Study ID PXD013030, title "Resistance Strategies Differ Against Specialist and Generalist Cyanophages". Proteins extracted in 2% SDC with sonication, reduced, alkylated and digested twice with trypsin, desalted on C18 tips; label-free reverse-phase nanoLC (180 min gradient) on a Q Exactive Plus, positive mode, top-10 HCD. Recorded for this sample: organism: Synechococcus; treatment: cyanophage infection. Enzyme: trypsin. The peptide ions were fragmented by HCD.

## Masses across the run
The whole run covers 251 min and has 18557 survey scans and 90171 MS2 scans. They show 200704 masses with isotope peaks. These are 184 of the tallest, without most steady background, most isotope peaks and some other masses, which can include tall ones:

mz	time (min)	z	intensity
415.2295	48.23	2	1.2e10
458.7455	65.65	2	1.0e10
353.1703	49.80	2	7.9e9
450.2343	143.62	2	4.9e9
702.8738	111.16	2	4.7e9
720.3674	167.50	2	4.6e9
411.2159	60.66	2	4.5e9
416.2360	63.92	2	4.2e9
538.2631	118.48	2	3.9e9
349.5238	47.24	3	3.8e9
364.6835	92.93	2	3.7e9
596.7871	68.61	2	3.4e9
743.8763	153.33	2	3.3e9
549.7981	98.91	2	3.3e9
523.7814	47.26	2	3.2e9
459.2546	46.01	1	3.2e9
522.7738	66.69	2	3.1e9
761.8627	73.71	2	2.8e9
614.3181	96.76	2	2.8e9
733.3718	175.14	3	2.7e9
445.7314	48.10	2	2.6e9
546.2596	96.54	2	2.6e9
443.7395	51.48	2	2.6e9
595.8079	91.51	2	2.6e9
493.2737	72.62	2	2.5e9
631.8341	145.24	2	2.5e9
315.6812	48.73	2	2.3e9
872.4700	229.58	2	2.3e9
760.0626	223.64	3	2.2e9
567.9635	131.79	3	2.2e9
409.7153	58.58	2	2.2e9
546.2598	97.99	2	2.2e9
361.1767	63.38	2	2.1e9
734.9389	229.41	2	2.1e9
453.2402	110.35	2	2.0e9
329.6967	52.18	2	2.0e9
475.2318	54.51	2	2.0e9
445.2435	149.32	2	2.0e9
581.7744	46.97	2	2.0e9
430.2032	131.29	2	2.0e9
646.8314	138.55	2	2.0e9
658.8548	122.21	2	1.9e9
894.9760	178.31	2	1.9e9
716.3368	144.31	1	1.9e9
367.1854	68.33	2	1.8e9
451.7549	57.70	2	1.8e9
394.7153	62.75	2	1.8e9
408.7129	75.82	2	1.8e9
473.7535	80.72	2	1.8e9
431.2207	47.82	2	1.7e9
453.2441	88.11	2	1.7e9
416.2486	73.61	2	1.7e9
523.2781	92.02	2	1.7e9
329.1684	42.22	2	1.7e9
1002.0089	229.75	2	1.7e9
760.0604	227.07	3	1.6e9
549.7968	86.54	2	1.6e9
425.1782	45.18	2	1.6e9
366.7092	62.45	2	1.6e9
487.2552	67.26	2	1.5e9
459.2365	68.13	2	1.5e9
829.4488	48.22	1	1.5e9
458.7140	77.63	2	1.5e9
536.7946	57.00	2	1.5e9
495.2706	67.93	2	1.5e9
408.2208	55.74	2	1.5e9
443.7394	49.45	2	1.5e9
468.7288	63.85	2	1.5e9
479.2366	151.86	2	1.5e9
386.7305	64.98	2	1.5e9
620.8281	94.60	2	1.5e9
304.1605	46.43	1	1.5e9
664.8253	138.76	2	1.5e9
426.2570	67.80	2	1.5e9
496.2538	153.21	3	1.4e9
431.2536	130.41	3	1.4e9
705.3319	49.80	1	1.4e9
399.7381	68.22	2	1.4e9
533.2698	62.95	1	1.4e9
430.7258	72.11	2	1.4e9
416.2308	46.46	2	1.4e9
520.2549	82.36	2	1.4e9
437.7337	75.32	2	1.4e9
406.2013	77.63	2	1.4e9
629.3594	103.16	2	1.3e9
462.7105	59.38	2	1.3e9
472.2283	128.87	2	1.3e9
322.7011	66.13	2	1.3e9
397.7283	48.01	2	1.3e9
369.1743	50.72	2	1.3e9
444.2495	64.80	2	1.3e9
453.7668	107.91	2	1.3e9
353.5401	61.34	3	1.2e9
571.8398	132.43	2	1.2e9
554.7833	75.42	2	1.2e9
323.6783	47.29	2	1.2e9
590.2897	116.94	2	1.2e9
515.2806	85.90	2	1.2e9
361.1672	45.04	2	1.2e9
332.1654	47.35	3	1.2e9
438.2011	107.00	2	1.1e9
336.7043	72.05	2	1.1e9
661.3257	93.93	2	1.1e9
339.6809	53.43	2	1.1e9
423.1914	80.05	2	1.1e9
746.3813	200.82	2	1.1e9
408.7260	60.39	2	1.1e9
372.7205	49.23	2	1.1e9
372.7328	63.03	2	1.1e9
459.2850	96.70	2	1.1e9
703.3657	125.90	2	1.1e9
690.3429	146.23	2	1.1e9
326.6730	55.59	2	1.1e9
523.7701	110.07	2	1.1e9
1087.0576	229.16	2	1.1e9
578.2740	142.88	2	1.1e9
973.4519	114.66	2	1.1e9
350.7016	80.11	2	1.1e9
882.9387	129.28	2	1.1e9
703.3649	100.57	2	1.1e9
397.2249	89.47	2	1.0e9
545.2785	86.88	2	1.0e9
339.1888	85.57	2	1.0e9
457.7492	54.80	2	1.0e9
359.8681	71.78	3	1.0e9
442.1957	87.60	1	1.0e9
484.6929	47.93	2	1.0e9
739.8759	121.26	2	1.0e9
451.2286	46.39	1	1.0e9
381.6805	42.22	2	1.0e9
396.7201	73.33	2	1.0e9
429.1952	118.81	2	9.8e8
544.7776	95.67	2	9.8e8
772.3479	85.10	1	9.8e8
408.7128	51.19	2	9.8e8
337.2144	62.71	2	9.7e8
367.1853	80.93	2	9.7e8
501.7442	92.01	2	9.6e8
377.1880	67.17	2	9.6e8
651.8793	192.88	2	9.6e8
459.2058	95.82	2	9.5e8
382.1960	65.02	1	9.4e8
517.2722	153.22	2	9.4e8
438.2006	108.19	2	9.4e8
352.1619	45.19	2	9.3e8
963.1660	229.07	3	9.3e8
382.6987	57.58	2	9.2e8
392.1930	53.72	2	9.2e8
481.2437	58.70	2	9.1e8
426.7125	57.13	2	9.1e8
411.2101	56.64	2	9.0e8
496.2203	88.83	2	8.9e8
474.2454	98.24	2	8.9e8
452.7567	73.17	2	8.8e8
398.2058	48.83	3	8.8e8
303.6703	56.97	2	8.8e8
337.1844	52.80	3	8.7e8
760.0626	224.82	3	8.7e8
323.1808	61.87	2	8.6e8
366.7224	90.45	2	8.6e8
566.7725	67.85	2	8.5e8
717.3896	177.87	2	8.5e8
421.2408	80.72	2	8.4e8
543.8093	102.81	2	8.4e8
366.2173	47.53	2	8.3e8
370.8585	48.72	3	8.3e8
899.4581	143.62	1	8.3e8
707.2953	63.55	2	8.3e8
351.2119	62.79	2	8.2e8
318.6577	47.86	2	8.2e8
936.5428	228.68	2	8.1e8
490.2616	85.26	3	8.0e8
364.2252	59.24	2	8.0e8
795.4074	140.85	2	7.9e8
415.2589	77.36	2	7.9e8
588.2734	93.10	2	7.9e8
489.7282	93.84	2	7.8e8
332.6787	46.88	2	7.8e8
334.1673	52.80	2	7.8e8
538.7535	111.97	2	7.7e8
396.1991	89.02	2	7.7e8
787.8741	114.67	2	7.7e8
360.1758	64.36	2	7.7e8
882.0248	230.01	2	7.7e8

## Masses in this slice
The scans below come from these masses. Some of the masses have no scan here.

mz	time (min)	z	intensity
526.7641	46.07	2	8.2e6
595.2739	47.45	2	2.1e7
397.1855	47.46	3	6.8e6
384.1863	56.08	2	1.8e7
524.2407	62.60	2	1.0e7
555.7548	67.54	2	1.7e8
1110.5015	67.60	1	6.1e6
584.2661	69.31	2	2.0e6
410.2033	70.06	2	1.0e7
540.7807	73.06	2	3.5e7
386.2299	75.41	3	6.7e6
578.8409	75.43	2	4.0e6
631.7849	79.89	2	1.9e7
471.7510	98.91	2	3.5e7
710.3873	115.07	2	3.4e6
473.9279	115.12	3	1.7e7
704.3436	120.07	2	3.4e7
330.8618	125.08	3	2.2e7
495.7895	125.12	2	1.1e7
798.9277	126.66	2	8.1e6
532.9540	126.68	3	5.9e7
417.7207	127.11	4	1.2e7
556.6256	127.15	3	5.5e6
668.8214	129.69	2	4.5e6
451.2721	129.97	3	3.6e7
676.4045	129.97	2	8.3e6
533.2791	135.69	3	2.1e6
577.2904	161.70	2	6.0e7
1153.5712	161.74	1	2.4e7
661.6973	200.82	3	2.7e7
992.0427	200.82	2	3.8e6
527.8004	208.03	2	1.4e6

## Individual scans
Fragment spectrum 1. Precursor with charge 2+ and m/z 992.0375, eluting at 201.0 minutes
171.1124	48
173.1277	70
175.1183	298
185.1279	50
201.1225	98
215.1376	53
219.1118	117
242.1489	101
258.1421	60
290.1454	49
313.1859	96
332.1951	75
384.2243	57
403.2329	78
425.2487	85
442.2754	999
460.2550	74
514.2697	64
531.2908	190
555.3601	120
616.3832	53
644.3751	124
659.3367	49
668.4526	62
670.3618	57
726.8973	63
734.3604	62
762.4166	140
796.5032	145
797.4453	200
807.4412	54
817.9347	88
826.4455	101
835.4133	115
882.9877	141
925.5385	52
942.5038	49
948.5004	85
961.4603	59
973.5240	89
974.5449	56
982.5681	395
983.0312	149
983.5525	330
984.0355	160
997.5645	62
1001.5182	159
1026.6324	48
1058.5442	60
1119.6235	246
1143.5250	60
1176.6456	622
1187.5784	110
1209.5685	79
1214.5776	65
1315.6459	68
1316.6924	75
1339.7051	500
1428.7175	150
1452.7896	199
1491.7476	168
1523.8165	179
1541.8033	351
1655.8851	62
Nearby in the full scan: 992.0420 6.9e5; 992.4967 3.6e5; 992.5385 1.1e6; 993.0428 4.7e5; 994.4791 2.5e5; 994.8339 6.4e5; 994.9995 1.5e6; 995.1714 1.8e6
Assignment: FALQALYGHGEGALIPGIR
Probability: 99%
Alternatives: none
Fragment annotation:
171.1124: GI internal
175.1183: y1
185.1279: AL internal
219.1118: b2
242.1489: LQ internal
313.1859: ALQ internal
332.1951: b3
384.2243: ALQA internal
425.2487: y4-17
442.2754: y4
460.2550: b4
514.2697: b5-17
531.2908: b5
555.3601: y5
616.3832: a6
644.3751: b6
670.3618: y13^2+
726.8973: y14^2+
762.4166: y15^2+
796.5032: y8
807.4412: b7
817.9347: y16-17^2+
826.4455: y16^2+
882.9877: y17^2+
925.5385: y9
973.5240: a9
982.5681: y10
983.0312: parent-18^2+
1001.5182: b9
1058.5442: b10
1119.6235: y11
1176.6456: y12
1187.5784: b11
1315.6459: b13
1339.7051: y13
1428.7175: b14
1452.7896: y14
1523.8165: y15
1541.8033: b15

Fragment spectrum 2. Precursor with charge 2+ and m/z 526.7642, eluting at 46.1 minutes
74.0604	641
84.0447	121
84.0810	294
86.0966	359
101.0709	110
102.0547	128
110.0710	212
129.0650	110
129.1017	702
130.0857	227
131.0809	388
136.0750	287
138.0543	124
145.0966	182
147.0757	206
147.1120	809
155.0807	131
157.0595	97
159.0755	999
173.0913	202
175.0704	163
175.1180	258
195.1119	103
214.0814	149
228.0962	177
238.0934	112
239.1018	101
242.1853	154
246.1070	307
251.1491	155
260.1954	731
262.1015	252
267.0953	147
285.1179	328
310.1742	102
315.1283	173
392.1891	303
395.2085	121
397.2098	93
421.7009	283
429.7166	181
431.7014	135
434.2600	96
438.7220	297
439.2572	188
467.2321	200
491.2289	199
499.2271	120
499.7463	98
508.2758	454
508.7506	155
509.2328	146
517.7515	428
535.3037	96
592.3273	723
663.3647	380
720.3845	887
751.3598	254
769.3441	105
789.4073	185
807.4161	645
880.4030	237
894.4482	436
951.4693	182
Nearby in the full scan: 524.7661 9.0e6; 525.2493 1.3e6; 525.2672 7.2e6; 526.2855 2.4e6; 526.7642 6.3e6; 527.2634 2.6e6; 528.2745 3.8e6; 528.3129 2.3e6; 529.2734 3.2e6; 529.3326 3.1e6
Assignment: TGSSGAGTSTVK
Probability: 99%
Alternatives: none
Fragment annotation:
74.0604: a1
84.0810: Imm-K-17
101.0709: GA-28 internal
129.0650: GA internal
129.1017: y1-18
130.0857: y1-17
131.0809: a2
147.0757: SS-28 internal
147.1120: y1
157.0595: SS-18 internal
159.0755: b2
175.0704: SS internal
228.0962: b3-18
246.1070: b3
315.1283: b4-18
395.2085: y9-18^2+
434.2600: y4
438.7220: y10-18^2+
467.2321: y11-18^2+
517.7515: parent-18^2+
535.3037: y5
592.3273: y6
663.3647: y7
720.3845: y8
789.4073: y9-18
807.4161: y9
894.4482: y10
951.4693: y11

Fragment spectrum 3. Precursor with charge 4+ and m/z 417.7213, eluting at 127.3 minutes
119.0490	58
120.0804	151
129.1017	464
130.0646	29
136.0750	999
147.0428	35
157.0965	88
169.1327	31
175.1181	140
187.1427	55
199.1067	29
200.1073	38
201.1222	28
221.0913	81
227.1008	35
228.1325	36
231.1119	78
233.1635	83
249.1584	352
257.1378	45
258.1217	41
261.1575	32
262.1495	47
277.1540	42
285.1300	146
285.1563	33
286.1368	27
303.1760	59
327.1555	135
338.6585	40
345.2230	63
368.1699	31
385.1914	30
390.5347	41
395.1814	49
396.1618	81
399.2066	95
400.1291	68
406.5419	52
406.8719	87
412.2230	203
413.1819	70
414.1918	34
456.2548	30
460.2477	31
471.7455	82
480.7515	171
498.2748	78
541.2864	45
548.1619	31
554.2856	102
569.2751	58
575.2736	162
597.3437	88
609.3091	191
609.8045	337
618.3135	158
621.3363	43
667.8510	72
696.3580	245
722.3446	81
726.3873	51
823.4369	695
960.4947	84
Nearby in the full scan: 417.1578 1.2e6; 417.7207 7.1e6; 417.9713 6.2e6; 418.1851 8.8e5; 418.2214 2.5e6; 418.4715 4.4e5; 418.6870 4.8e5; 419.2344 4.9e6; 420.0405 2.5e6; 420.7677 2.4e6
Assignment: LYGVQFHPEVVHSVG
Probability: 90%
Alternatives: none
Fragment annotation:
120.0804: Imm-F
136.0750: Imm-Y
157.0965: y2-18
200.1073: y4^2+
221.0913: YG internal
249.1584: a2
277.1540: b2
285.1563: GVQ internal
399.2066: y4
412.2230: y8^2+
471.7455: b8^2+
480.7515: y9^2+
498.2748: y5
554.2856: y10^2+
597.3437: y6
609.3091: y11-18^2+
609.8045: y11-17^2+
618.3135: y11^2+
667.8510: y12^2+
696.3580: y13^2+
726.3873: y7
823.4369: y8
960.4947: y9

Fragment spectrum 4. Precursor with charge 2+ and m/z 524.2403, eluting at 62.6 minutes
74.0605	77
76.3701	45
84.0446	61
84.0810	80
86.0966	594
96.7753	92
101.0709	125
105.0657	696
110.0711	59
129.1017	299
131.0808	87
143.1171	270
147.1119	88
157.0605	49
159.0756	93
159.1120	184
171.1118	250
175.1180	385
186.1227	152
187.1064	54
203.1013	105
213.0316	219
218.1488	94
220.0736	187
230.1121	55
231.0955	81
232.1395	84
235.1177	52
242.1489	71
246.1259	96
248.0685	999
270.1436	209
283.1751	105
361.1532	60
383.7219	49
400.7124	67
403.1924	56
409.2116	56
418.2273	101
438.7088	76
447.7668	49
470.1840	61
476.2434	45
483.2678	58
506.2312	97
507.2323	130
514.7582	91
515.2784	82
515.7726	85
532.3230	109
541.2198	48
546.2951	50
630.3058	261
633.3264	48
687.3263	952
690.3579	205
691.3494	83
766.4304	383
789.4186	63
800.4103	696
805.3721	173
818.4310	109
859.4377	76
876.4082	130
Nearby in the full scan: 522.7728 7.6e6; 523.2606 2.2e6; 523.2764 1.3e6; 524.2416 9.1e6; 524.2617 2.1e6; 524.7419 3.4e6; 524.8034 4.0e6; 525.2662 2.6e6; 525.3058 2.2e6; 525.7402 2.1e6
Assignment: SC[+57.0215]IGPDAEAK
Probability: 99%
Alternatives: none
Fragment annotation:
84.0446: Imm-E-18
84.0810: Imm-K-17
86.0966: Imm-L/I
129.1017: y1-18
147.1119: y1
218.1488: y2
220.0736: a2
248.0685: b2
361.1532: b3
400.7124: y8^2+
418.2273: y4
630.3058: y6
687.3263: y7
800.4103: y8

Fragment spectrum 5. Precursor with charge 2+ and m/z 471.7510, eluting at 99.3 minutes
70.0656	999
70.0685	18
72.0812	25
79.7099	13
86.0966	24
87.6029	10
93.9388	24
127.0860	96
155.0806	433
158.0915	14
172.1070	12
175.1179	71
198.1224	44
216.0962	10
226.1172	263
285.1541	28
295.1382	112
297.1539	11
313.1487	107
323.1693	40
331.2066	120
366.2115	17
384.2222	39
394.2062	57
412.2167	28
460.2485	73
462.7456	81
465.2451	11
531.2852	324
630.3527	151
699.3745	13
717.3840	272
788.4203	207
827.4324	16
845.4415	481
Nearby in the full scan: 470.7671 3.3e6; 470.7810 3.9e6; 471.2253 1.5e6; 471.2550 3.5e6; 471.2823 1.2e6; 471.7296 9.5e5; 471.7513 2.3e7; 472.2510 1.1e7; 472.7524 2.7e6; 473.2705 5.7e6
Assignment: PGASVAEGVR
Probability: 99%
Alternatives: none
Fragment annotation:
70.0656: Imm-P
72.0812: Imm-V
127.0860: a2
155.0806: b2
158.0915: y1-17
175.1179: y1
198.1224: a3
216.0962: GAS internal
226.1172: b3
285.1541: a4
295.1382: b4-18
313.1487: b4
331.2066: y3
384.2222: a5
394.2062: b5-18
412.2167: b5
460.2485: y4
462.7456: parent-18^2+
465.2451: b6-18
531.2852: y5
630.3527: y6
699.3745: y7-18
717.3840: y7
788.4203: y8
827.4324: y9-18
845.4415: y9

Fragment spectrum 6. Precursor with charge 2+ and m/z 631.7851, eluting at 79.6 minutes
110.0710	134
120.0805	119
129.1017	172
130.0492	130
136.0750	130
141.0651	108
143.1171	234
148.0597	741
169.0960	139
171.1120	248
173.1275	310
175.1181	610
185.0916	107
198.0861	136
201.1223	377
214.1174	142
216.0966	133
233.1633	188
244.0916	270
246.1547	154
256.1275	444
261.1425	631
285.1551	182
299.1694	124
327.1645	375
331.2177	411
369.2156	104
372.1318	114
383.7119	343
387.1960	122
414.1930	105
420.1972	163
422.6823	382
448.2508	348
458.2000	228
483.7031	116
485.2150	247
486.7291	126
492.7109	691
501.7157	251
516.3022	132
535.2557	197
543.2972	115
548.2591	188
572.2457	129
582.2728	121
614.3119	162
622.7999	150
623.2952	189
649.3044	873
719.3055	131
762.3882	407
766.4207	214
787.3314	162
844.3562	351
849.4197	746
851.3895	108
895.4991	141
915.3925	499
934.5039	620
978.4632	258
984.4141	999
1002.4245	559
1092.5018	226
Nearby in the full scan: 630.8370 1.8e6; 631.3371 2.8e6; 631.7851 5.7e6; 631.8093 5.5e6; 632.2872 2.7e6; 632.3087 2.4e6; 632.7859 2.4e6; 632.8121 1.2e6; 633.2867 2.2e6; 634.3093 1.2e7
Assignment: M[+15.9949]SHISTGGGASLE
Probability: 95%
Alternatives: none
Fragment annotation:
110.0710: Imm-H
130.0492: y1-18
148.0597: y1
198.0861: TGG-18 internal
216.0966: TGG internal
261.1425: y2
372.1318: b3
422.6823: b9^2+
458.2000: b10^2+
485.2150: b4
492.7109: b11-18^2+
501.7157: b11^2+
572.2457: b5
787.3314: b8
844.3562: b9
851.3895: b10-64
915.3925: b10
984.4141: b11-18
1002.4245: b11

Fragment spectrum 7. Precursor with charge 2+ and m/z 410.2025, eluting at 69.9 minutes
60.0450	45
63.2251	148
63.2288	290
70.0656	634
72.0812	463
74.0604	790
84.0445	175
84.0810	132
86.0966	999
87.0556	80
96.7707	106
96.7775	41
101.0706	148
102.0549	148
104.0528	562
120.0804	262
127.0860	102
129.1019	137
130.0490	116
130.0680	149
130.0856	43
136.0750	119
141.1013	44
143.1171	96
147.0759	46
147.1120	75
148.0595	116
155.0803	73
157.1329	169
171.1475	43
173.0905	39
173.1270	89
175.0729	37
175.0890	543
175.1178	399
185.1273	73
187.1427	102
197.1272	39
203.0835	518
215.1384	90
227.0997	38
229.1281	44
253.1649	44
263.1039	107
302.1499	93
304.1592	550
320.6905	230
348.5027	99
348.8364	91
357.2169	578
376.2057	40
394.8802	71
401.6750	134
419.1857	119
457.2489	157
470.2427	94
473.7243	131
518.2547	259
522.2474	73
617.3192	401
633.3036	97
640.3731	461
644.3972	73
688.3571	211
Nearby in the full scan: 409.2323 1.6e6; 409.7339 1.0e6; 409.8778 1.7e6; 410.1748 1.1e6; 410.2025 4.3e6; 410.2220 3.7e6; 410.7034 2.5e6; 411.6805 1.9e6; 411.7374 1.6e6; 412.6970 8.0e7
Assignment: MAVVDER
Probability: 99%
Alternatives: none
Fragment annotation:
72.0812: Imm-V
84.0445: Imm-E-18
102.0549: Imm-E
104.0528: Imm-M
175.0890: a2
175.1178: y1
203.0835: b2
302.1499: b3
304.1592: y2
419.1857: y3
518.2547: y4
617.3192: y5
688.3571: y6

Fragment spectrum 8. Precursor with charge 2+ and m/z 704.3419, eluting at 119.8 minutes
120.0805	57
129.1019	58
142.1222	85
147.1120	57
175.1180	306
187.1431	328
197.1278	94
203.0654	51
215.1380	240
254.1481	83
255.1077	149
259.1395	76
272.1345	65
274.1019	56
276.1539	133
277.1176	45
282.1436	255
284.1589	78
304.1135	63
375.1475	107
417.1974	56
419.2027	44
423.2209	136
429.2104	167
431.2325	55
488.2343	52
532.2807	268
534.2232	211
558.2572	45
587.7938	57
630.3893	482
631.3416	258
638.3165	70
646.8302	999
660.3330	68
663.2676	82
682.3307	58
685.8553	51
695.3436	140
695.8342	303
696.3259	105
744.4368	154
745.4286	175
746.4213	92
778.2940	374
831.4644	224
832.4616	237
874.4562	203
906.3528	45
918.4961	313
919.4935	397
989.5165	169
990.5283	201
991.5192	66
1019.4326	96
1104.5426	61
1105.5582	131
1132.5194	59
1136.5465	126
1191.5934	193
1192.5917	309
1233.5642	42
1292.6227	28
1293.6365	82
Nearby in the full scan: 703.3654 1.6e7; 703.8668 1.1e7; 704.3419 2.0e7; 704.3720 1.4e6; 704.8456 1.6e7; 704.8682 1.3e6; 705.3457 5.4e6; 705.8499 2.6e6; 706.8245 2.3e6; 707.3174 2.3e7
Assignment: unassigned

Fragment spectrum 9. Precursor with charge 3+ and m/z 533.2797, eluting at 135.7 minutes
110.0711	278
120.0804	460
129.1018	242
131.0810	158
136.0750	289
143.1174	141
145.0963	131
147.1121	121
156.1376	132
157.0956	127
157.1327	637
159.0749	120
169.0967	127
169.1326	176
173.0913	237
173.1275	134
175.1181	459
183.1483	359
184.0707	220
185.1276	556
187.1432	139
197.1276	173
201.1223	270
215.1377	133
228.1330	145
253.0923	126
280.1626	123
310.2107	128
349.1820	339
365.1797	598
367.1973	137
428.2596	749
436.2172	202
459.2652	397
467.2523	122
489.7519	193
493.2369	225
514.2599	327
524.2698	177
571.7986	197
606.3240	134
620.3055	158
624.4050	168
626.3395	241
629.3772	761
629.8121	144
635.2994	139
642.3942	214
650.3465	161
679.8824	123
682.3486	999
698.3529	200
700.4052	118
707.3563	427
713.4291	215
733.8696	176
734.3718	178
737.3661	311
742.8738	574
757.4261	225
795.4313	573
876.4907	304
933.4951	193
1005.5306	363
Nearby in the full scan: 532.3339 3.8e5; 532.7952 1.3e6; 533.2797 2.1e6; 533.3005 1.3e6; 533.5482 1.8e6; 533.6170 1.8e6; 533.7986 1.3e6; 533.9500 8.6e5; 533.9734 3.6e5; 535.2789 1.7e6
Assignment: IAGVN[+0.9840]HEYATIPGVR
Probability: 95%
Alternatives: none
Fragment annotation:
110.0711: Imm-H
136.0750: Imm-Y
157.1327: a2
175.1181: y1
185.1276: b2
228.1330: AGV internal
428.2596: y4
571.7986: y10^2+
620.3055: y11-18^2+
642.3942: y6
698.3529: y13-18^2+
707.3563: y13^2+
713.4291: y7
733.8696: y14-18^2+
734.3718: y14-18^2+ M+1
742.8738: y14^2+
876.4907: y8
1005.5306: y9

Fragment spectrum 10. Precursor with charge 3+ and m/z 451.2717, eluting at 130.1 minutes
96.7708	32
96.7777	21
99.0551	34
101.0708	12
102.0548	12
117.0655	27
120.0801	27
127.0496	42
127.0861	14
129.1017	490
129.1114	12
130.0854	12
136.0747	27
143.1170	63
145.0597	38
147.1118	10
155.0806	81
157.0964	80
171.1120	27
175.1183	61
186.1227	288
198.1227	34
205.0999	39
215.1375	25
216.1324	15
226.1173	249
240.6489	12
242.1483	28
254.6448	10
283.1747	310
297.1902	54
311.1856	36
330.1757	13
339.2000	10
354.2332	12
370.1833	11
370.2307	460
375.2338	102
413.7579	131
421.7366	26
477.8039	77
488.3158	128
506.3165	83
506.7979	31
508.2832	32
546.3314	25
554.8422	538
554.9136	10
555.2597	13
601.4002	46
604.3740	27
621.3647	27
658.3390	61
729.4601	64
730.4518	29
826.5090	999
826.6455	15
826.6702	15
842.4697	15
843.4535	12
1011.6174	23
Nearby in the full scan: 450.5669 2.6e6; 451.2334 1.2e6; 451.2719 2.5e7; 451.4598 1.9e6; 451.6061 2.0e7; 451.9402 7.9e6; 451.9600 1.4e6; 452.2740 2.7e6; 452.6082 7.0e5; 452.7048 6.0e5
Assignment: GSVPGKPGALLSIR
Probability: 99%
Alternatives: none
Fragment annotation:
117.0655: a2
127.0496: b2-18
127.0861: PG-28 internal
129.1114: Imm-R
145.0597: b2
155.0806: PG internal
175.1183: y1
186.1227: GK internal
216.1324: a3
226.1173: b3-18
242.1483: GAL internal
254.6448: b6-18^2+
283.1747: PGK internal
339.2000: PGAL internal
370.2307: y11^3+
375.2338: y3
413.7579: y8^2+
477.8039: y9^2+
488.3158: y4
506.3165: y10^2+
508.2832: b6-18
546.3314: y11-17^2+
554.8422: y11^2+
601.4002: y5
604.3740: y12^2+
729.4601: y7
826.5090: y8
1011.6174: y10

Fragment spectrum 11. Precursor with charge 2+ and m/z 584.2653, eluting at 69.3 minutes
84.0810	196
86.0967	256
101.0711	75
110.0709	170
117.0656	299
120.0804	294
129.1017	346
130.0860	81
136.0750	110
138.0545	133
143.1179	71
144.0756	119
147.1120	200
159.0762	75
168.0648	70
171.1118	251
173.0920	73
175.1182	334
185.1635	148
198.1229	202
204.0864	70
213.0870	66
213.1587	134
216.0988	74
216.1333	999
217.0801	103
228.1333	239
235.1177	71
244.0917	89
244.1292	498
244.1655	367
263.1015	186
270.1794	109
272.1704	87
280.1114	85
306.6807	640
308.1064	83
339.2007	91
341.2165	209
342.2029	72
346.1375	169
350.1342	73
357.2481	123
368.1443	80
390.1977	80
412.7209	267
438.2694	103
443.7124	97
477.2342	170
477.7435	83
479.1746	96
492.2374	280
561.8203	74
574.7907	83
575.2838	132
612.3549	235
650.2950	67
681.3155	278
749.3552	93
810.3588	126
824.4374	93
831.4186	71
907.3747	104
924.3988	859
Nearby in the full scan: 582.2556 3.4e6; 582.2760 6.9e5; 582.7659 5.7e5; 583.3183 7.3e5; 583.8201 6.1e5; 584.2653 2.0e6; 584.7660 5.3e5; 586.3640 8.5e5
Assignment: [+57.0215]-SVNEGFSGGEK
Probability: 40%
Alternatives: other (prob. 60%)
Fragment annotation:
84.0810: Imm-K-17
117.0656: a1
120.0804: Imm-F
129.1017: y1-18
130.0860: y1-17
147.1120: y1
216.1333: a2
244.0917: GGE internal
244.1292: b2
390.1977: y4
477.2342: y5
681.3155: y7
810.3588: y8
907.3747: y9-17
924.3988: y9

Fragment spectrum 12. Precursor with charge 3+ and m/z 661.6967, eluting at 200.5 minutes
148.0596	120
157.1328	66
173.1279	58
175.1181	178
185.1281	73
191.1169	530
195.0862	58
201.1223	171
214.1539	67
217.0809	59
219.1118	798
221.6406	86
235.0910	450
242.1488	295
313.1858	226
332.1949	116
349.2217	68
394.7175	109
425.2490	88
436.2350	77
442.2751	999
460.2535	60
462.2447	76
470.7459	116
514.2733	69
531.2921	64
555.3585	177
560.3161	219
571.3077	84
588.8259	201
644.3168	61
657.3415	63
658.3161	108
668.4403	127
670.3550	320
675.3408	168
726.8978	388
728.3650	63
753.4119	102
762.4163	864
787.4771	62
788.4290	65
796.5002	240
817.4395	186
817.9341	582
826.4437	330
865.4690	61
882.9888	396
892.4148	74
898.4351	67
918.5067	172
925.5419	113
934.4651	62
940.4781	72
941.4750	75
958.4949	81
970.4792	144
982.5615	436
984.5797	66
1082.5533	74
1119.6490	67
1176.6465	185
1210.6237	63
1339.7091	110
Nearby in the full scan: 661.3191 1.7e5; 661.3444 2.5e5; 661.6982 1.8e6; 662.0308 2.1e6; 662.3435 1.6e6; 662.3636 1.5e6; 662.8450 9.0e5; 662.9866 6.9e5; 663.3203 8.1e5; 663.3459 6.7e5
The same neutral mass as scan 1, in a different charge state. Shared peaks include scan 1's y10, y12, y13, y13^2+, y14^2+, y15^2+, y16^2+ and y17^2+.
Assignment: FALQALYGHGEGALIPGIR
Probability: 99%
Alternatives: none
Fragment annotation:
157.1328: AL-28 internal
175.1181: y1
185.1281: AL internal
191.1169: a2
195.0862: GH internal
214.1539: LQ-28 internal
219.1118: b2
221.6406: y4^2+
242.1488: LQ internal
313.1858: ALQ internal
332.1949: b3
425.2490: y4-17
442.2751: y4
460.2535: b4
531.2921: b5
555.3585: y5
560.3161: y11^2+
588.8259: y12^2+
658.3161: b13^2+
668.4403: y6
670.3550: y13^2+
726.8978: y14^2+
753.4119: y15-18^2+
762.4163: y15^2+
796.5002: y8
817.4395: y16-18^2+
817.9341: y16-17^2+
826.4437: y16^2+
882.9888: y17^2+
918.5067: y18^2+
925.5419: y9
982.5615: y10
1176.6465: y12
1339.7091: y13

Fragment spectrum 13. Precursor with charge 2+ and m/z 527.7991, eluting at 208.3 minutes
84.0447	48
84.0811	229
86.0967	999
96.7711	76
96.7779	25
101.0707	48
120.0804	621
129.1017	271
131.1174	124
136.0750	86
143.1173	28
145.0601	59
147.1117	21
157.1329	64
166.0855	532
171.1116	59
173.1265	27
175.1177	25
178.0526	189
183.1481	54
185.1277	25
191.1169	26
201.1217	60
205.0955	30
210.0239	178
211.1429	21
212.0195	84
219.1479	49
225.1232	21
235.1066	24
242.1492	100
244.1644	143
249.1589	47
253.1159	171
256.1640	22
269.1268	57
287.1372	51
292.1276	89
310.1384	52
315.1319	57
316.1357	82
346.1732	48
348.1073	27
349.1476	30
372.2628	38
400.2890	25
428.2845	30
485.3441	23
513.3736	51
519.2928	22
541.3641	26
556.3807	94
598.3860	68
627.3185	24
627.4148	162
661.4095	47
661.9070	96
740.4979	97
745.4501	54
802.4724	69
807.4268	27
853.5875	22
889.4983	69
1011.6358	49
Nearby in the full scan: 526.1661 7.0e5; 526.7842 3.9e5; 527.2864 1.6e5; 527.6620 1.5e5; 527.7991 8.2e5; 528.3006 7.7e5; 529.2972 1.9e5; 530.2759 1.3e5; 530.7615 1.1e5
Assignment: KVSILGFGSF
Probability: 99%
Alternatives: none
Fragment annotation:
84.0811: Imm-K-17
86.0967: Imm-L/I
120.0804: Imm-F
143.1173: LG-28 internal
145.0601: GS internal
166.0855: y1
171.1116: LG internal
173.1265: SI-28 internal
201.1217: SI internal
205.0955: GF internal
211.1429: b2-17
235.1066: y2-18
253.1159: y2
292.1276: y3-18
310.1384: y3
349.1476: GFGS internal
400.2890: a4
428.2845: b4
513.3736: a5
519.2928: parent-17^2+
541.3641: b5
598.3860: b6
627.3185: y6
745.4501: b7
802.4724: b8
889.4983: b9

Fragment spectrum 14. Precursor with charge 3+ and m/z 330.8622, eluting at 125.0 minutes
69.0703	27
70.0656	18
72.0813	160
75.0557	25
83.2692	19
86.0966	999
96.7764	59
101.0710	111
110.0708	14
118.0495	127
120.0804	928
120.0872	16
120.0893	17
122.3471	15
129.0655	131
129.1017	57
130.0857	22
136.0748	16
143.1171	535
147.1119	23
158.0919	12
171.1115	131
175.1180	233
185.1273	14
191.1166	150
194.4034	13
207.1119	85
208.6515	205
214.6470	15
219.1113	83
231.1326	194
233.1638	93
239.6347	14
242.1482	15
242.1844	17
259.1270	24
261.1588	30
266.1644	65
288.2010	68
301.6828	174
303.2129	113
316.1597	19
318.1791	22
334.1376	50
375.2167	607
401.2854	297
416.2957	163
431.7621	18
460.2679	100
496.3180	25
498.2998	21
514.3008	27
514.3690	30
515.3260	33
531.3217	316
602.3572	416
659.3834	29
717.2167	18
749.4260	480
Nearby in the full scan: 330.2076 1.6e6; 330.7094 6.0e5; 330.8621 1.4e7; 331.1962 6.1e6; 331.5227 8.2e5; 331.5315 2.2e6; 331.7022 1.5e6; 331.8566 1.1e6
Assignment: AGIFADLKR
Probability: 99%
Alternatives: none
Fragment annotation:
86.0966: Imm-L/I
101.0710: a2
120.0804: Imm-F
129.0655: b2
143.1171: GI-28 internal
158.0919: y1-17
171.1115: GI internal
175.1180: y1
191.1166: FA-28 internal
208.6515: y3^2+
219.1113: FA internal
233.1638: IF-28 internal
242.1482: b3
242.1844: LK internal
261.1588: IF internal
266.1644: y4^2+
301.6828: y5^2+
303.2129: y2
318.1791: GIF internal
334.1376: FAD internal
375.2167: y6^2+
416.2957: y3
431.7621: y7^2+
460.2679: y8^2+
514.3008: y4-17
531.3217: y4
602.3572: y5
749.4260: y6

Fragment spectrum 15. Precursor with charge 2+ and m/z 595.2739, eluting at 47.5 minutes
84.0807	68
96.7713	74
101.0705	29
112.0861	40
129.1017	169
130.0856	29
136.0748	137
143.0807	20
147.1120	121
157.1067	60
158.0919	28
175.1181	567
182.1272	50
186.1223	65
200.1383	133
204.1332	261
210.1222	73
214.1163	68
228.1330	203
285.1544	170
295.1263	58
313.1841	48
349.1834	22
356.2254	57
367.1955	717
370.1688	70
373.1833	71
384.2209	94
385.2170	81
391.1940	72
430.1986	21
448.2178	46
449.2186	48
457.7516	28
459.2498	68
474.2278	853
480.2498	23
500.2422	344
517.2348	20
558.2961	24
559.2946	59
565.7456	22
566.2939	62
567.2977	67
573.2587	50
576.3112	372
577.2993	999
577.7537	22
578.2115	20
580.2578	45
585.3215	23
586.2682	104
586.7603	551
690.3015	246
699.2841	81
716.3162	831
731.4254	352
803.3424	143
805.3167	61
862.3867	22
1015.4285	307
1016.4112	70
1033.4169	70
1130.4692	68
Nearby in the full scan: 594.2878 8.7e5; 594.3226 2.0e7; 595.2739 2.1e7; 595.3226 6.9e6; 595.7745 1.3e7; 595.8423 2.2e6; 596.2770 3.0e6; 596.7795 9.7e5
Assignment: RVEDTDSPDR
Probability: 99%
Alternatives: none
Fragment annotation:
112.0861: Imm-R-17
157.1067: y1-18
158.0919: y1-17
175.1181: y1
370.1688: y3-17
385.2170: b3
474.2278: y4
500.2422: b4
586.2682: parent-18^2+
586.7603: parent-17^2+
690.3015: y6
699.2841: b6-17
716.3162: b6
803.3424: b7
1015.4285: b9
1016.4112: y9-17

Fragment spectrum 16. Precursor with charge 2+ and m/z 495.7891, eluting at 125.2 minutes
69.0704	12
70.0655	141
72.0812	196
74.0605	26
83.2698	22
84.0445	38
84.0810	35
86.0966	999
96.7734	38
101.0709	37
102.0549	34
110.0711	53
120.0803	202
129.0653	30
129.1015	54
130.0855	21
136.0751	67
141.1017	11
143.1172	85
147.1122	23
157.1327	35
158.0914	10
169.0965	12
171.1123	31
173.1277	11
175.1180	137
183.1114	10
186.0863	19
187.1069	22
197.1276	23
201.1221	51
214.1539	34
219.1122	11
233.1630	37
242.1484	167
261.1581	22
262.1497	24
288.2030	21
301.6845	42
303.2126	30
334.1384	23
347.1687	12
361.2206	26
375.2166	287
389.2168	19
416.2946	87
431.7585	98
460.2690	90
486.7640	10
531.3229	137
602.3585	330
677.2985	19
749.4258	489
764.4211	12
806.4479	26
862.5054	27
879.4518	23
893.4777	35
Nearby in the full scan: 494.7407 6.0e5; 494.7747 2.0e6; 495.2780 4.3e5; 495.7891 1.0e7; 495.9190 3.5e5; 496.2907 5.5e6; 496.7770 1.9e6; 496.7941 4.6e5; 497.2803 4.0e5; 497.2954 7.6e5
Same neutral mass as scan 14, in a different charge state and at about the same time. Shared peaks include scan 14's y3, y4, y5, y5^2+, y6, y6^2+, y7^2+ and y8^2+.
Assignment: AGIFADLKR
Probability: 99%
Alternatives: none
Fragment annotation:
84.0810: Imm-K-17
86.0966: Imm-L/I
101.0709: a2
120.0803: Imm-F
129.0653: b2
143.1172: GI-28 internal
158.0914: y1-17
171.1123: GI internal
175.1180: y1
214.1539: a3
219.1122: FA internal
233.1630: IF-28 internal
242.1484: b3
261.1581: IF internal
301.6845: y5^2+
303.2126: y2
334.1384: FAD internal
361.2206: a4
375.2166: y6^2+
389.2168: b4
416.2946: y3
431.7585: y7^2+
460.2690: y8^2+
531.3229: y4
602.3585: y5
749.4258: y6
862.5054: y7

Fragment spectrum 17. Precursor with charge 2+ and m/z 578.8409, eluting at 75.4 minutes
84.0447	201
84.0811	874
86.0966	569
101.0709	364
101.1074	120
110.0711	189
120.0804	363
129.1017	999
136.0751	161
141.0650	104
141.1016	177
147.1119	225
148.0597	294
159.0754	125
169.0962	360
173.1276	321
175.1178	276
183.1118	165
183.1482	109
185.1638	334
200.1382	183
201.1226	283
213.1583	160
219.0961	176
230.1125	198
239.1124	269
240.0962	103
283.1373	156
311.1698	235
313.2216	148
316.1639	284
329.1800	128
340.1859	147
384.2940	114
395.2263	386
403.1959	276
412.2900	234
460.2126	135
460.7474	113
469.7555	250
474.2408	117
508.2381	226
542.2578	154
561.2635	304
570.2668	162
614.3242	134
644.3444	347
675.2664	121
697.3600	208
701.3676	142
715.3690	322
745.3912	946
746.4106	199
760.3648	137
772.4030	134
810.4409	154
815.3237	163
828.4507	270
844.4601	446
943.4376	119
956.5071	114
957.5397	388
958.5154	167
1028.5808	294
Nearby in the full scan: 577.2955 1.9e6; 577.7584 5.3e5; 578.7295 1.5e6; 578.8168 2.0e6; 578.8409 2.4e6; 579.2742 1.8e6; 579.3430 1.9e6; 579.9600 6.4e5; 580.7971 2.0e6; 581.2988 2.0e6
Assignment: KALVTGIANNR
Probability: 99%
Alternatives: none
Fragment annotation:
84.0811: Imm-K-17
86.0966: Imm-L/I
101.1074: a1
175.1178: y1
183.1118: b2-17
200.1382: b2
313.2216: b3
384.2940: a4
412.2900: b4
474.2408: y4
644.3444: y6
745.3912: y7
844.4601: y8
957.5397: y9
1028.5808: y10

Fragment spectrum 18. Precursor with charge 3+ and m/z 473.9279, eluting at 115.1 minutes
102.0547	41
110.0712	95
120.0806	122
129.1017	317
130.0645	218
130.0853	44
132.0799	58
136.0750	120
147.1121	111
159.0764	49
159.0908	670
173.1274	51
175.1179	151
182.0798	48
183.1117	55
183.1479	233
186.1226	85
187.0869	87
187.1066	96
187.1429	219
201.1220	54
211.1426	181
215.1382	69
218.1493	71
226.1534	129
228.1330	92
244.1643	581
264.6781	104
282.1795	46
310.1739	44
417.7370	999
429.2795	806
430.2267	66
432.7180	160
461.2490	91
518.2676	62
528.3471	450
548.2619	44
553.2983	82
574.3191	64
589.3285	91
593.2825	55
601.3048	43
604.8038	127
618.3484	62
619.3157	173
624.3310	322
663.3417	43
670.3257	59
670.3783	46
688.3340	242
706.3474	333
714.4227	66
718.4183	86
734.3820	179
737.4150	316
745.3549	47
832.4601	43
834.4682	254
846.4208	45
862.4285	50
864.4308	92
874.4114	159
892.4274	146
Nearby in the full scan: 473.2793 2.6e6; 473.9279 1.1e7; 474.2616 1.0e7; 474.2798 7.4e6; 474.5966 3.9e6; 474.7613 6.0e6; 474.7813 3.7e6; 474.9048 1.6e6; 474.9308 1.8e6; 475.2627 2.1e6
Assignment: [-17.0265]-QVIHGTSWVGKPK
Probability: 99%
Alternatives: none
Fragment annotation:
110.0712: Imm-H
129.1017: y1-18
130.0853: y1-17
147.1121: y1
159.0764: GT internal
159.0908: Imm-W
183.1117: a2
186.1226: GK internal
226.1534: y2-18
244.1643: y2
264.6781: y5^2+
429.2795: y4
461.2490: b4
518.2676: b5
528.3471: y5
601.3048: b6-18
619.3157: b6
688.3340: b7-18
706.3474: b7
714.4227: y6
864.4308: a8
874.4114: b8-18
892.4274: b8

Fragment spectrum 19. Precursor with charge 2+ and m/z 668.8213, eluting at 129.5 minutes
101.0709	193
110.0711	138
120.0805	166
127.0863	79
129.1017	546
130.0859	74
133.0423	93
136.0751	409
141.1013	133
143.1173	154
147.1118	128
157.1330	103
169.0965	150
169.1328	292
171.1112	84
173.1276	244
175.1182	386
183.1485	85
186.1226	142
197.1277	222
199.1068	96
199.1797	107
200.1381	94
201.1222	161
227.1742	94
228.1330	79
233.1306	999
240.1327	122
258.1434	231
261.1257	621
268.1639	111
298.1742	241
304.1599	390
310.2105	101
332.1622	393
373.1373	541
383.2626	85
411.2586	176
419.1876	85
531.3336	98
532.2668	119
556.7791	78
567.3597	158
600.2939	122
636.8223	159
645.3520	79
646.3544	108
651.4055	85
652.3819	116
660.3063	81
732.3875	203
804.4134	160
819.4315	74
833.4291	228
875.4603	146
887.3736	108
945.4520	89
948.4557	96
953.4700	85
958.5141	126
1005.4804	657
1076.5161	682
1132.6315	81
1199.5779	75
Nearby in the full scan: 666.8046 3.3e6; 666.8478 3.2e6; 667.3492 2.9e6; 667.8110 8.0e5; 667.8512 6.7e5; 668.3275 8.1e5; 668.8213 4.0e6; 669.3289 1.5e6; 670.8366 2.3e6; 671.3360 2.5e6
Assignment: M[+15.9949]LAGDTSILDER
Probability: 99%
Alternatives: none
Fragment annotation:
175.1182: y1
197.1277: b2-64
233.1306: a2
261.1257: b2
268.1639: b3-64
304.1599: y2
332.1622: b3
419.1876: y3
532.2668: y4
636.8223: parent-64^2+
645.3520: y5
660.3063: parent-17^2+
732.3875: y6
833.4291: y7
948.4557: y8
1005.4804: y9
1076.5161: y10

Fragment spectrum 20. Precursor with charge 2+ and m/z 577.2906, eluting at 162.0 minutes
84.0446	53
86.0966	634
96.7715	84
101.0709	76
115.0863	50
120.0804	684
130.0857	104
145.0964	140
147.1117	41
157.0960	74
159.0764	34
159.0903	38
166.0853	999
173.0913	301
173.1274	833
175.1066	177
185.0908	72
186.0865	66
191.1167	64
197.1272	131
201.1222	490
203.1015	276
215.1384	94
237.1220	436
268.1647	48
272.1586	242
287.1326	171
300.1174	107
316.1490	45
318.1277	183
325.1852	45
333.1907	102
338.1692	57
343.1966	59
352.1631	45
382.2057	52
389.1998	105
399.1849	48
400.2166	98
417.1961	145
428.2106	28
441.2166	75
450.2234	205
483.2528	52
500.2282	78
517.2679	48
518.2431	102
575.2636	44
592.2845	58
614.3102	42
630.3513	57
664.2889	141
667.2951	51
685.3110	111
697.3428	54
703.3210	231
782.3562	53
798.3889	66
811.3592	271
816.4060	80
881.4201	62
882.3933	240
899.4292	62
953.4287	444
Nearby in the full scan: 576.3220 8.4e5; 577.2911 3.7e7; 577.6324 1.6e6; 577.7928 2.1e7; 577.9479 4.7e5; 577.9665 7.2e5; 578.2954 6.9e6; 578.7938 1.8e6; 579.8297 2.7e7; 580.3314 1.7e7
Assignment: TTDVTGQITAF
Probability: 99%
Alternatives: none
Fragment annotation:
84.0446: Imm-Q-17
86.0966: Imm-L/I
101.0709: Imm-Q
120.0804: Imm-F
145.0964: TA-28 internal
159.0764: TG internal
166.0853: y1
173.0913: TA internal
173.1274: VT-28 internal
175.1066: a2
185.0908: b2-18
186.0865: GQ internal
197.1272: IT-18 internal
201.1222: VT internal
203.1015: b2
215.1384: IT internal
237.1220: y2
287.1326: TGQ internal
300.1174: b3-18
316.1490: TDV internal
318.1277: b3
325.1852: QIT-18 internal
338.1692: y3
343.1966: QIT internal
389.1998: a4
399.1849: b4-18
400.2166: TGQI internal
417.1961: b4
500.2282: b5-18
518.2431: b5
575.2636: b6
685.3110: b7-18
703.3210: b7
798.3889: b8-18
816.4060: b8

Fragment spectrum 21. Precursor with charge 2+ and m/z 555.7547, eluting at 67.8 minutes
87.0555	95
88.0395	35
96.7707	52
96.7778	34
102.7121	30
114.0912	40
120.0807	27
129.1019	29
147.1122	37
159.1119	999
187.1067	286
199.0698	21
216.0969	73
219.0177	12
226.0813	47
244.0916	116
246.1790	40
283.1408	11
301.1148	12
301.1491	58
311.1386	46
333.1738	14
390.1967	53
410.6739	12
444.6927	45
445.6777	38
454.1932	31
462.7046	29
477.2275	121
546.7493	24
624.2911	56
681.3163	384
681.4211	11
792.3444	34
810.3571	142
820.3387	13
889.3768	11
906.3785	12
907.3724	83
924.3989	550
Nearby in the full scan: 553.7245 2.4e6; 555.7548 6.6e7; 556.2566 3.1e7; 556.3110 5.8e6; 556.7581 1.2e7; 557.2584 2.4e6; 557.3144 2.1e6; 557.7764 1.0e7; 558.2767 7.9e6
Assignment: SVNEGFSGGEK
Probability: 99%
Alternatives: none
Fragment annotation:
87.0555: Imm-N
120.0807: Imm-F
129.1019: y1-18
147.1122: y1
159.1119: a2
187.1067: b2
216.0969: NE-28 internal
226.0813: NE-18 internal
244.0916: NE internal
283.1408: b3-18
301.1148: NEG internal
301.1491: b3
333.1738: y3
390.1967: y4
454.1932: y9-17^2+
462.7046: y9^2+
477.2275: y5
546.7493: parent-18^2+
624.2911: y6
681.3163: y7
792.3444: y8-18
810.3571: y8
907.3724: y9-17
924.3989: y9

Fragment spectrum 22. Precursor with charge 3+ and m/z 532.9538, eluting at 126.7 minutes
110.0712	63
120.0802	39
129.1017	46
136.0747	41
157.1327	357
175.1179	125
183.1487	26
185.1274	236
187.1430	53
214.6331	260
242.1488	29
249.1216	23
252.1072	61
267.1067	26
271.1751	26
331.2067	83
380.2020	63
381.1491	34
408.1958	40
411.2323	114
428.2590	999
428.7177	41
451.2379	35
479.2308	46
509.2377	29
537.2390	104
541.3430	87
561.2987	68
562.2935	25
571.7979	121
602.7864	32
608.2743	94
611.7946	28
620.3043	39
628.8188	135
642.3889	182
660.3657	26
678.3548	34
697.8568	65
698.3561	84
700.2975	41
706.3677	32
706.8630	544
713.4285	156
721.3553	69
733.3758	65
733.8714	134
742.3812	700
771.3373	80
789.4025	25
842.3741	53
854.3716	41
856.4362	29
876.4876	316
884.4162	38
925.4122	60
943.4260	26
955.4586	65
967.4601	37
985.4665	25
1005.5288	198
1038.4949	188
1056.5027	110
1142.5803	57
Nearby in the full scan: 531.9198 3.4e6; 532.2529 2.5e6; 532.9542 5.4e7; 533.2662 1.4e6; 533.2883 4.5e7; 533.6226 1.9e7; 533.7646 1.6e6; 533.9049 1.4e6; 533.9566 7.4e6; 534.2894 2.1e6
Against scan 9, the neutral mass is about 0.98 Da lighter. Shared peaks include scan 9's b2, y1, y4, y6, y7, y8, y9 and y10^2+. Moved by the same mass, divided by the ion's charge: that scan's y13^2+ to 706.8630, y14^2+ to 742.3812.
Assignment: IAGVNHEYATIPGVR
Probability: 99%
Alternatives: none
Fragment annotation:
110.0712: Imm-H
136.0747: Imm-Y
157.1327: a2
175.1179: y1
185.1274: b2
214.6331: y4^2+
242.1488: b3
252.1072: NH internal
267.1067: HE internal
271.1751: y5^2+
331.2067: y3
381.1491: NHE internal
408.1958: GVNH internal
411.2323: y4-17
428.2590: y4
541.3430: y5
571.7979: y10^2+
620.3043: y11-17^2+
628.8188: y11^2+
642.3889: y6
678.3548: y12^2+
697.8568: y13-18^2+
698.3561: y13-17^2+
706.8630: y13^2+
713.4285: y7
721.3553: b7
733.3758: y14-18^2+
733.8714: y14-17^2+
742.3812: y14^2+
876.4876: y8
884.4162: b8
955.4586: b9
1005.5288: y9
1038.4949: b10-18
1056.5027: b10
1142.5803: y10

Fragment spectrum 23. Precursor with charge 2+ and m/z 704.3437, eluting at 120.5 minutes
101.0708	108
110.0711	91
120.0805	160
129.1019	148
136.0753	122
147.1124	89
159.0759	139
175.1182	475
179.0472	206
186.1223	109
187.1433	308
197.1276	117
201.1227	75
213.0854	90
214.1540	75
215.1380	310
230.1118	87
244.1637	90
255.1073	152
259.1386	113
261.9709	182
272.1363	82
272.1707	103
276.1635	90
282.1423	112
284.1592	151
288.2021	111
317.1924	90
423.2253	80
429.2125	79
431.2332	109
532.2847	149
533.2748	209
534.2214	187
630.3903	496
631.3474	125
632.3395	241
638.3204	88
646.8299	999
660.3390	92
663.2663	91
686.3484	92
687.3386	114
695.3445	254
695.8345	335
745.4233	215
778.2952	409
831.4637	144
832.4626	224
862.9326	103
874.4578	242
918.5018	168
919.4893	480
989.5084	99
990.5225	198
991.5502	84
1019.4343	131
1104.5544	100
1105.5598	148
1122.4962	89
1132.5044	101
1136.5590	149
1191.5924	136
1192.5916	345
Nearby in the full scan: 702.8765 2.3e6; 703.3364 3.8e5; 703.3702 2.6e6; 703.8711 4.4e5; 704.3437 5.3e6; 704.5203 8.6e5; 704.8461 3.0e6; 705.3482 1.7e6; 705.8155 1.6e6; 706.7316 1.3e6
Assignment: none found

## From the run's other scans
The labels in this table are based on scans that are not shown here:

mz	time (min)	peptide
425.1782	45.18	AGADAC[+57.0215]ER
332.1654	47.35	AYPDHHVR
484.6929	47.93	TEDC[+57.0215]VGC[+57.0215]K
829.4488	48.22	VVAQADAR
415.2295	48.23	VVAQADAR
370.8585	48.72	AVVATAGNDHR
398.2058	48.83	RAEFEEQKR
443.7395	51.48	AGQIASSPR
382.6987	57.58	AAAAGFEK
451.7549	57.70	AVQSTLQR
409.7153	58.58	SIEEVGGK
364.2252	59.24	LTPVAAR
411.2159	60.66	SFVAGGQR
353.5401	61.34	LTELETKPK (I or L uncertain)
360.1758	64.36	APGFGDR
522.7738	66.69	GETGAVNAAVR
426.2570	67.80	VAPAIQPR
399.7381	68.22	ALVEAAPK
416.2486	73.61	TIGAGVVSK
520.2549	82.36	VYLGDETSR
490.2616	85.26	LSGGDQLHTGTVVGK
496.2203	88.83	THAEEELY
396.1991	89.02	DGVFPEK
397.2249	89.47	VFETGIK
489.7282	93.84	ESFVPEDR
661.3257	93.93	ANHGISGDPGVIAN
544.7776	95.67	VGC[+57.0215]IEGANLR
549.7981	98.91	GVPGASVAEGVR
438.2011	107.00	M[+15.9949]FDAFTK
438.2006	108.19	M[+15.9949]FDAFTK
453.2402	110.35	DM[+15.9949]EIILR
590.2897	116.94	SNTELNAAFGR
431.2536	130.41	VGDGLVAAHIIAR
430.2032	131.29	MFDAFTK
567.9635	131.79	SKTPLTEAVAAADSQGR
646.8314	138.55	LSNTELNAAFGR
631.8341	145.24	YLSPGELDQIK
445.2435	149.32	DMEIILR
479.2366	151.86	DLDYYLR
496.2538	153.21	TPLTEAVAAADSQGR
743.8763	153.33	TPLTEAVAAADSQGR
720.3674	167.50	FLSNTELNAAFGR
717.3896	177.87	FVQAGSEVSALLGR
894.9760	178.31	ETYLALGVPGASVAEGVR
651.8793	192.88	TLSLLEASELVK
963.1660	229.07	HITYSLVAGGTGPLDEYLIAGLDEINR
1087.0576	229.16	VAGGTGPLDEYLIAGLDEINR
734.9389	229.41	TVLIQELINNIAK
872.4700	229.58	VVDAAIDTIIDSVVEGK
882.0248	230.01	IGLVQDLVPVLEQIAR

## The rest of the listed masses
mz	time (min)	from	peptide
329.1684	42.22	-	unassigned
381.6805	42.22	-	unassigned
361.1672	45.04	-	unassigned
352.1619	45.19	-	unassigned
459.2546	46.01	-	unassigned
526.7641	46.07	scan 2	TGSSGAGTSTVK
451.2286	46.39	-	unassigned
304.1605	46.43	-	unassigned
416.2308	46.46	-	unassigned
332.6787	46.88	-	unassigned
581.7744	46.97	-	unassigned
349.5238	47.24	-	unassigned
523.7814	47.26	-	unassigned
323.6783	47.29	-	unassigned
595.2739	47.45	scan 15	RVEDTDSPDR
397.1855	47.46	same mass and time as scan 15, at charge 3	RVEDTDSPDR
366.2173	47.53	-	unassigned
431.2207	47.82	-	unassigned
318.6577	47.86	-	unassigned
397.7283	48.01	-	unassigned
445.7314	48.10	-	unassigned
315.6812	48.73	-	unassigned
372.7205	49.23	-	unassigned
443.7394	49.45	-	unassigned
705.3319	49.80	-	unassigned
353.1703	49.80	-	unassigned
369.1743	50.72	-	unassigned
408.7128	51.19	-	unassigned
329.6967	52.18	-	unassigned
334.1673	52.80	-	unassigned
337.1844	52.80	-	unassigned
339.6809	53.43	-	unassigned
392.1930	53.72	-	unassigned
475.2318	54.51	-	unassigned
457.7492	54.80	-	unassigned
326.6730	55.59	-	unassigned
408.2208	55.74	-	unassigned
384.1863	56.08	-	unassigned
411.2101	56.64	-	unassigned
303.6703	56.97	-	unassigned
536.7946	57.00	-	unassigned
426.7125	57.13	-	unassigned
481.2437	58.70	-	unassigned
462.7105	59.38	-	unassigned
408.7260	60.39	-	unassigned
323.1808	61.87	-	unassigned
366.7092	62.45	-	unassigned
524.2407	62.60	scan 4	SC[+57.0215]IGPDAEAK
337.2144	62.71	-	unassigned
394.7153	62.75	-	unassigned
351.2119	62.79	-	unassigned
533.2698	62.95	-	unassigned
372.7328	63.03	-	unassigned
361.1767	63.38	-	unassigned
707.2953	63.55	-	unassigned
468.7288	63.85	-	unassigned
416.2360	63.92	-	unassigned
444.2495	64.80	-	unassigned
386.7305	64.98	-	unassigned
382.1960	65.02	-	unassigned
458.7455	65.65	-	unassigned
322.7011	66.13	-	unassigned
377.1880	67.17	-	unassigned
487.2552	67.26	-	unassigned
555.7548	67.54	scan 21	SVNEGFSGGEK
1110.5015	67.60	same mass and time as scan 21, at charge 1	SVNEGFSGGEK
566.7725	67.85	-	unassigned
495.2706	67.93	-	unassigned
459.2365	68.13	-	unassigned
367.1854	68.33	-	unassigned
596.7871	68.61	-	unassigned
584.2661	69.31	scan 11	[+57.0215]-SVNEGFSGGEK (only a guess)
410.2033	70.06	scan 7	MAVVDER
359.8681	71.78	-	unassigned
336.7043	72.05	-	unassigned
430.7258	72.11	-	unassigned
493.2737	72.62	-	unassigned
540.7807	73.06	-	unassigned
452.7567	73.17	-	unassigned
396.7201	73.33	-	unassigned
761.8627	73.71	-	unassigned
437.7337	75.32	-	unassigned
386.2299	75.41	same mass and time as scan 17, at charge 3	KALVTGIANNR
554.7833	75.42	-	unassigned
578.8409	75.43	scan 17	KALVTGIANNR
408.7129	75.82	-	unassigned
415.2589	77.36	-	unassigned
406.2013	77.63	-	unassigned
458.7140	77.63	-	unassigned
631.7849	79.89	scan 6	M[+15.9949]SHISTGGGASLE
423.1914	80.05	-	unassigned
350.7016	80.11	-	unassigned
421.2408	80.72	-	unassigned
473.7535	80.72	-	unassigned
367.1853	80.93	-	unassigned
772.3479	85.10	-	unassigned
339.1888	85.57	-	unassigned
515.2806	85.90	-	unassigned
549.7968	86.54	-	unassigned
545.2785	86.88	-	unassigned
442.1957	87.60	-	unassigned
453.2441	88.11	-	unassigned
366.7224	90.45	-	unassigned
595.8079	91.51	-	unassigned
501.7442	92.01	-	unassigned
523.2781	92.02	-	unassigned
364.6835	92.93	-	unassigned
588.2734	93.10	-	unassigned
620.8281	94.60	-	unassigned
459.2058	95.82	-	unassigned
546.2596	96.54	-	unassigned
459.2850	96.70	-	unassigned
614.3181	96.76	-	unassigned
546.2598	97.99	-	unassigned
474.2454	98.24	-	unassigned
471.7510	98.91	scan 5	PGASVAEGVR
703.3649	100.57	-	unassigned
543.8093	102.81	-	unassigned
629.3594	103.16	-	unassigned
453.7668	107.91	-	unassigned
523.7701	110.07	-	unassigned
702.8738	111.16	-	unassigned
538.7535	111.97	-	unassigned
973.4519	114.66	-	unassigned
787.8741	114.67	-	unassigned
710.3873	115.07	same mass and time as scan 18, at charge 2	[-17.0265]-QVIHGTSWVGKPK
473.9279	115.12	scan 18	[-17.0265]-QVIHGTSWVGKPK
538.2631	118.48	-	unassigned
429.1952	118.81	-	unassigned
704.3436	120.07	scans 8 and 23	unassigned
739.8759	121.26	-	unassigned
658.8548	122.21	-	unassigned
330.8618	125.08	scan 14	AGIFADLKR
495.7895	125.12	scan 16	AGIFADLKR
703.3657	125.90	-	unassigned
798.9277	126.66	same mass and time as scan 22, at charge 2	IAGVNHEYATIPGVR
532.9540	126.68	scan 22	IAGVNHEYATIPGVR
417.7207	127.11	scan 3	LYGVQFHPEVVHSVG
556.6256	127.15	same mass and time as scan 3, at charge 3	LYGVQFHPEVVHSVG
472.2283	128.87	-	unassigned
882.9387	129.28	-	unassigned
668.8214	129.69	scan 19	M[+15.9949]LAGDTSILDER
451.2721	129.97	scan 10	GSVPGKPGALLSIR
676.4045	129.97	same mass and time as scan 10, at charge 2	GSVPGKPGALLSIR
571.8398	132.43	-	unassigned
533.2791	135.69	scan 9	IAGVN[+0.9840]HEYATIPGVR
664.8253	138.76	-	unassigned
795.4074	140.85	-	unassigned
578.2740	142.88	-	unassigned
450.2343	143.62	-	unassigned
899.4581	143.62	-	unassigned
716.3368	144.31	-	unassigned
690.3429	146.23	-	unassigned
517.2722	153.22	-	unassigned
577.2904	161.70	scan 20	TTDVTGQITAF
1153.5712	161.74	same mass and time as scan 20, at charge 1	TTDVTGQITAF
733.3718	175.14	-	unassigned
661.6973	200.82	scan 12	FALQALYGHGEGALIPGIR
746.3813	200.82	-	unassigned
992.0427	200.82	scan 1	FALQALYGHGEGALIPGIR
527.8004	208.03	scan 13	KVSILGFGSF
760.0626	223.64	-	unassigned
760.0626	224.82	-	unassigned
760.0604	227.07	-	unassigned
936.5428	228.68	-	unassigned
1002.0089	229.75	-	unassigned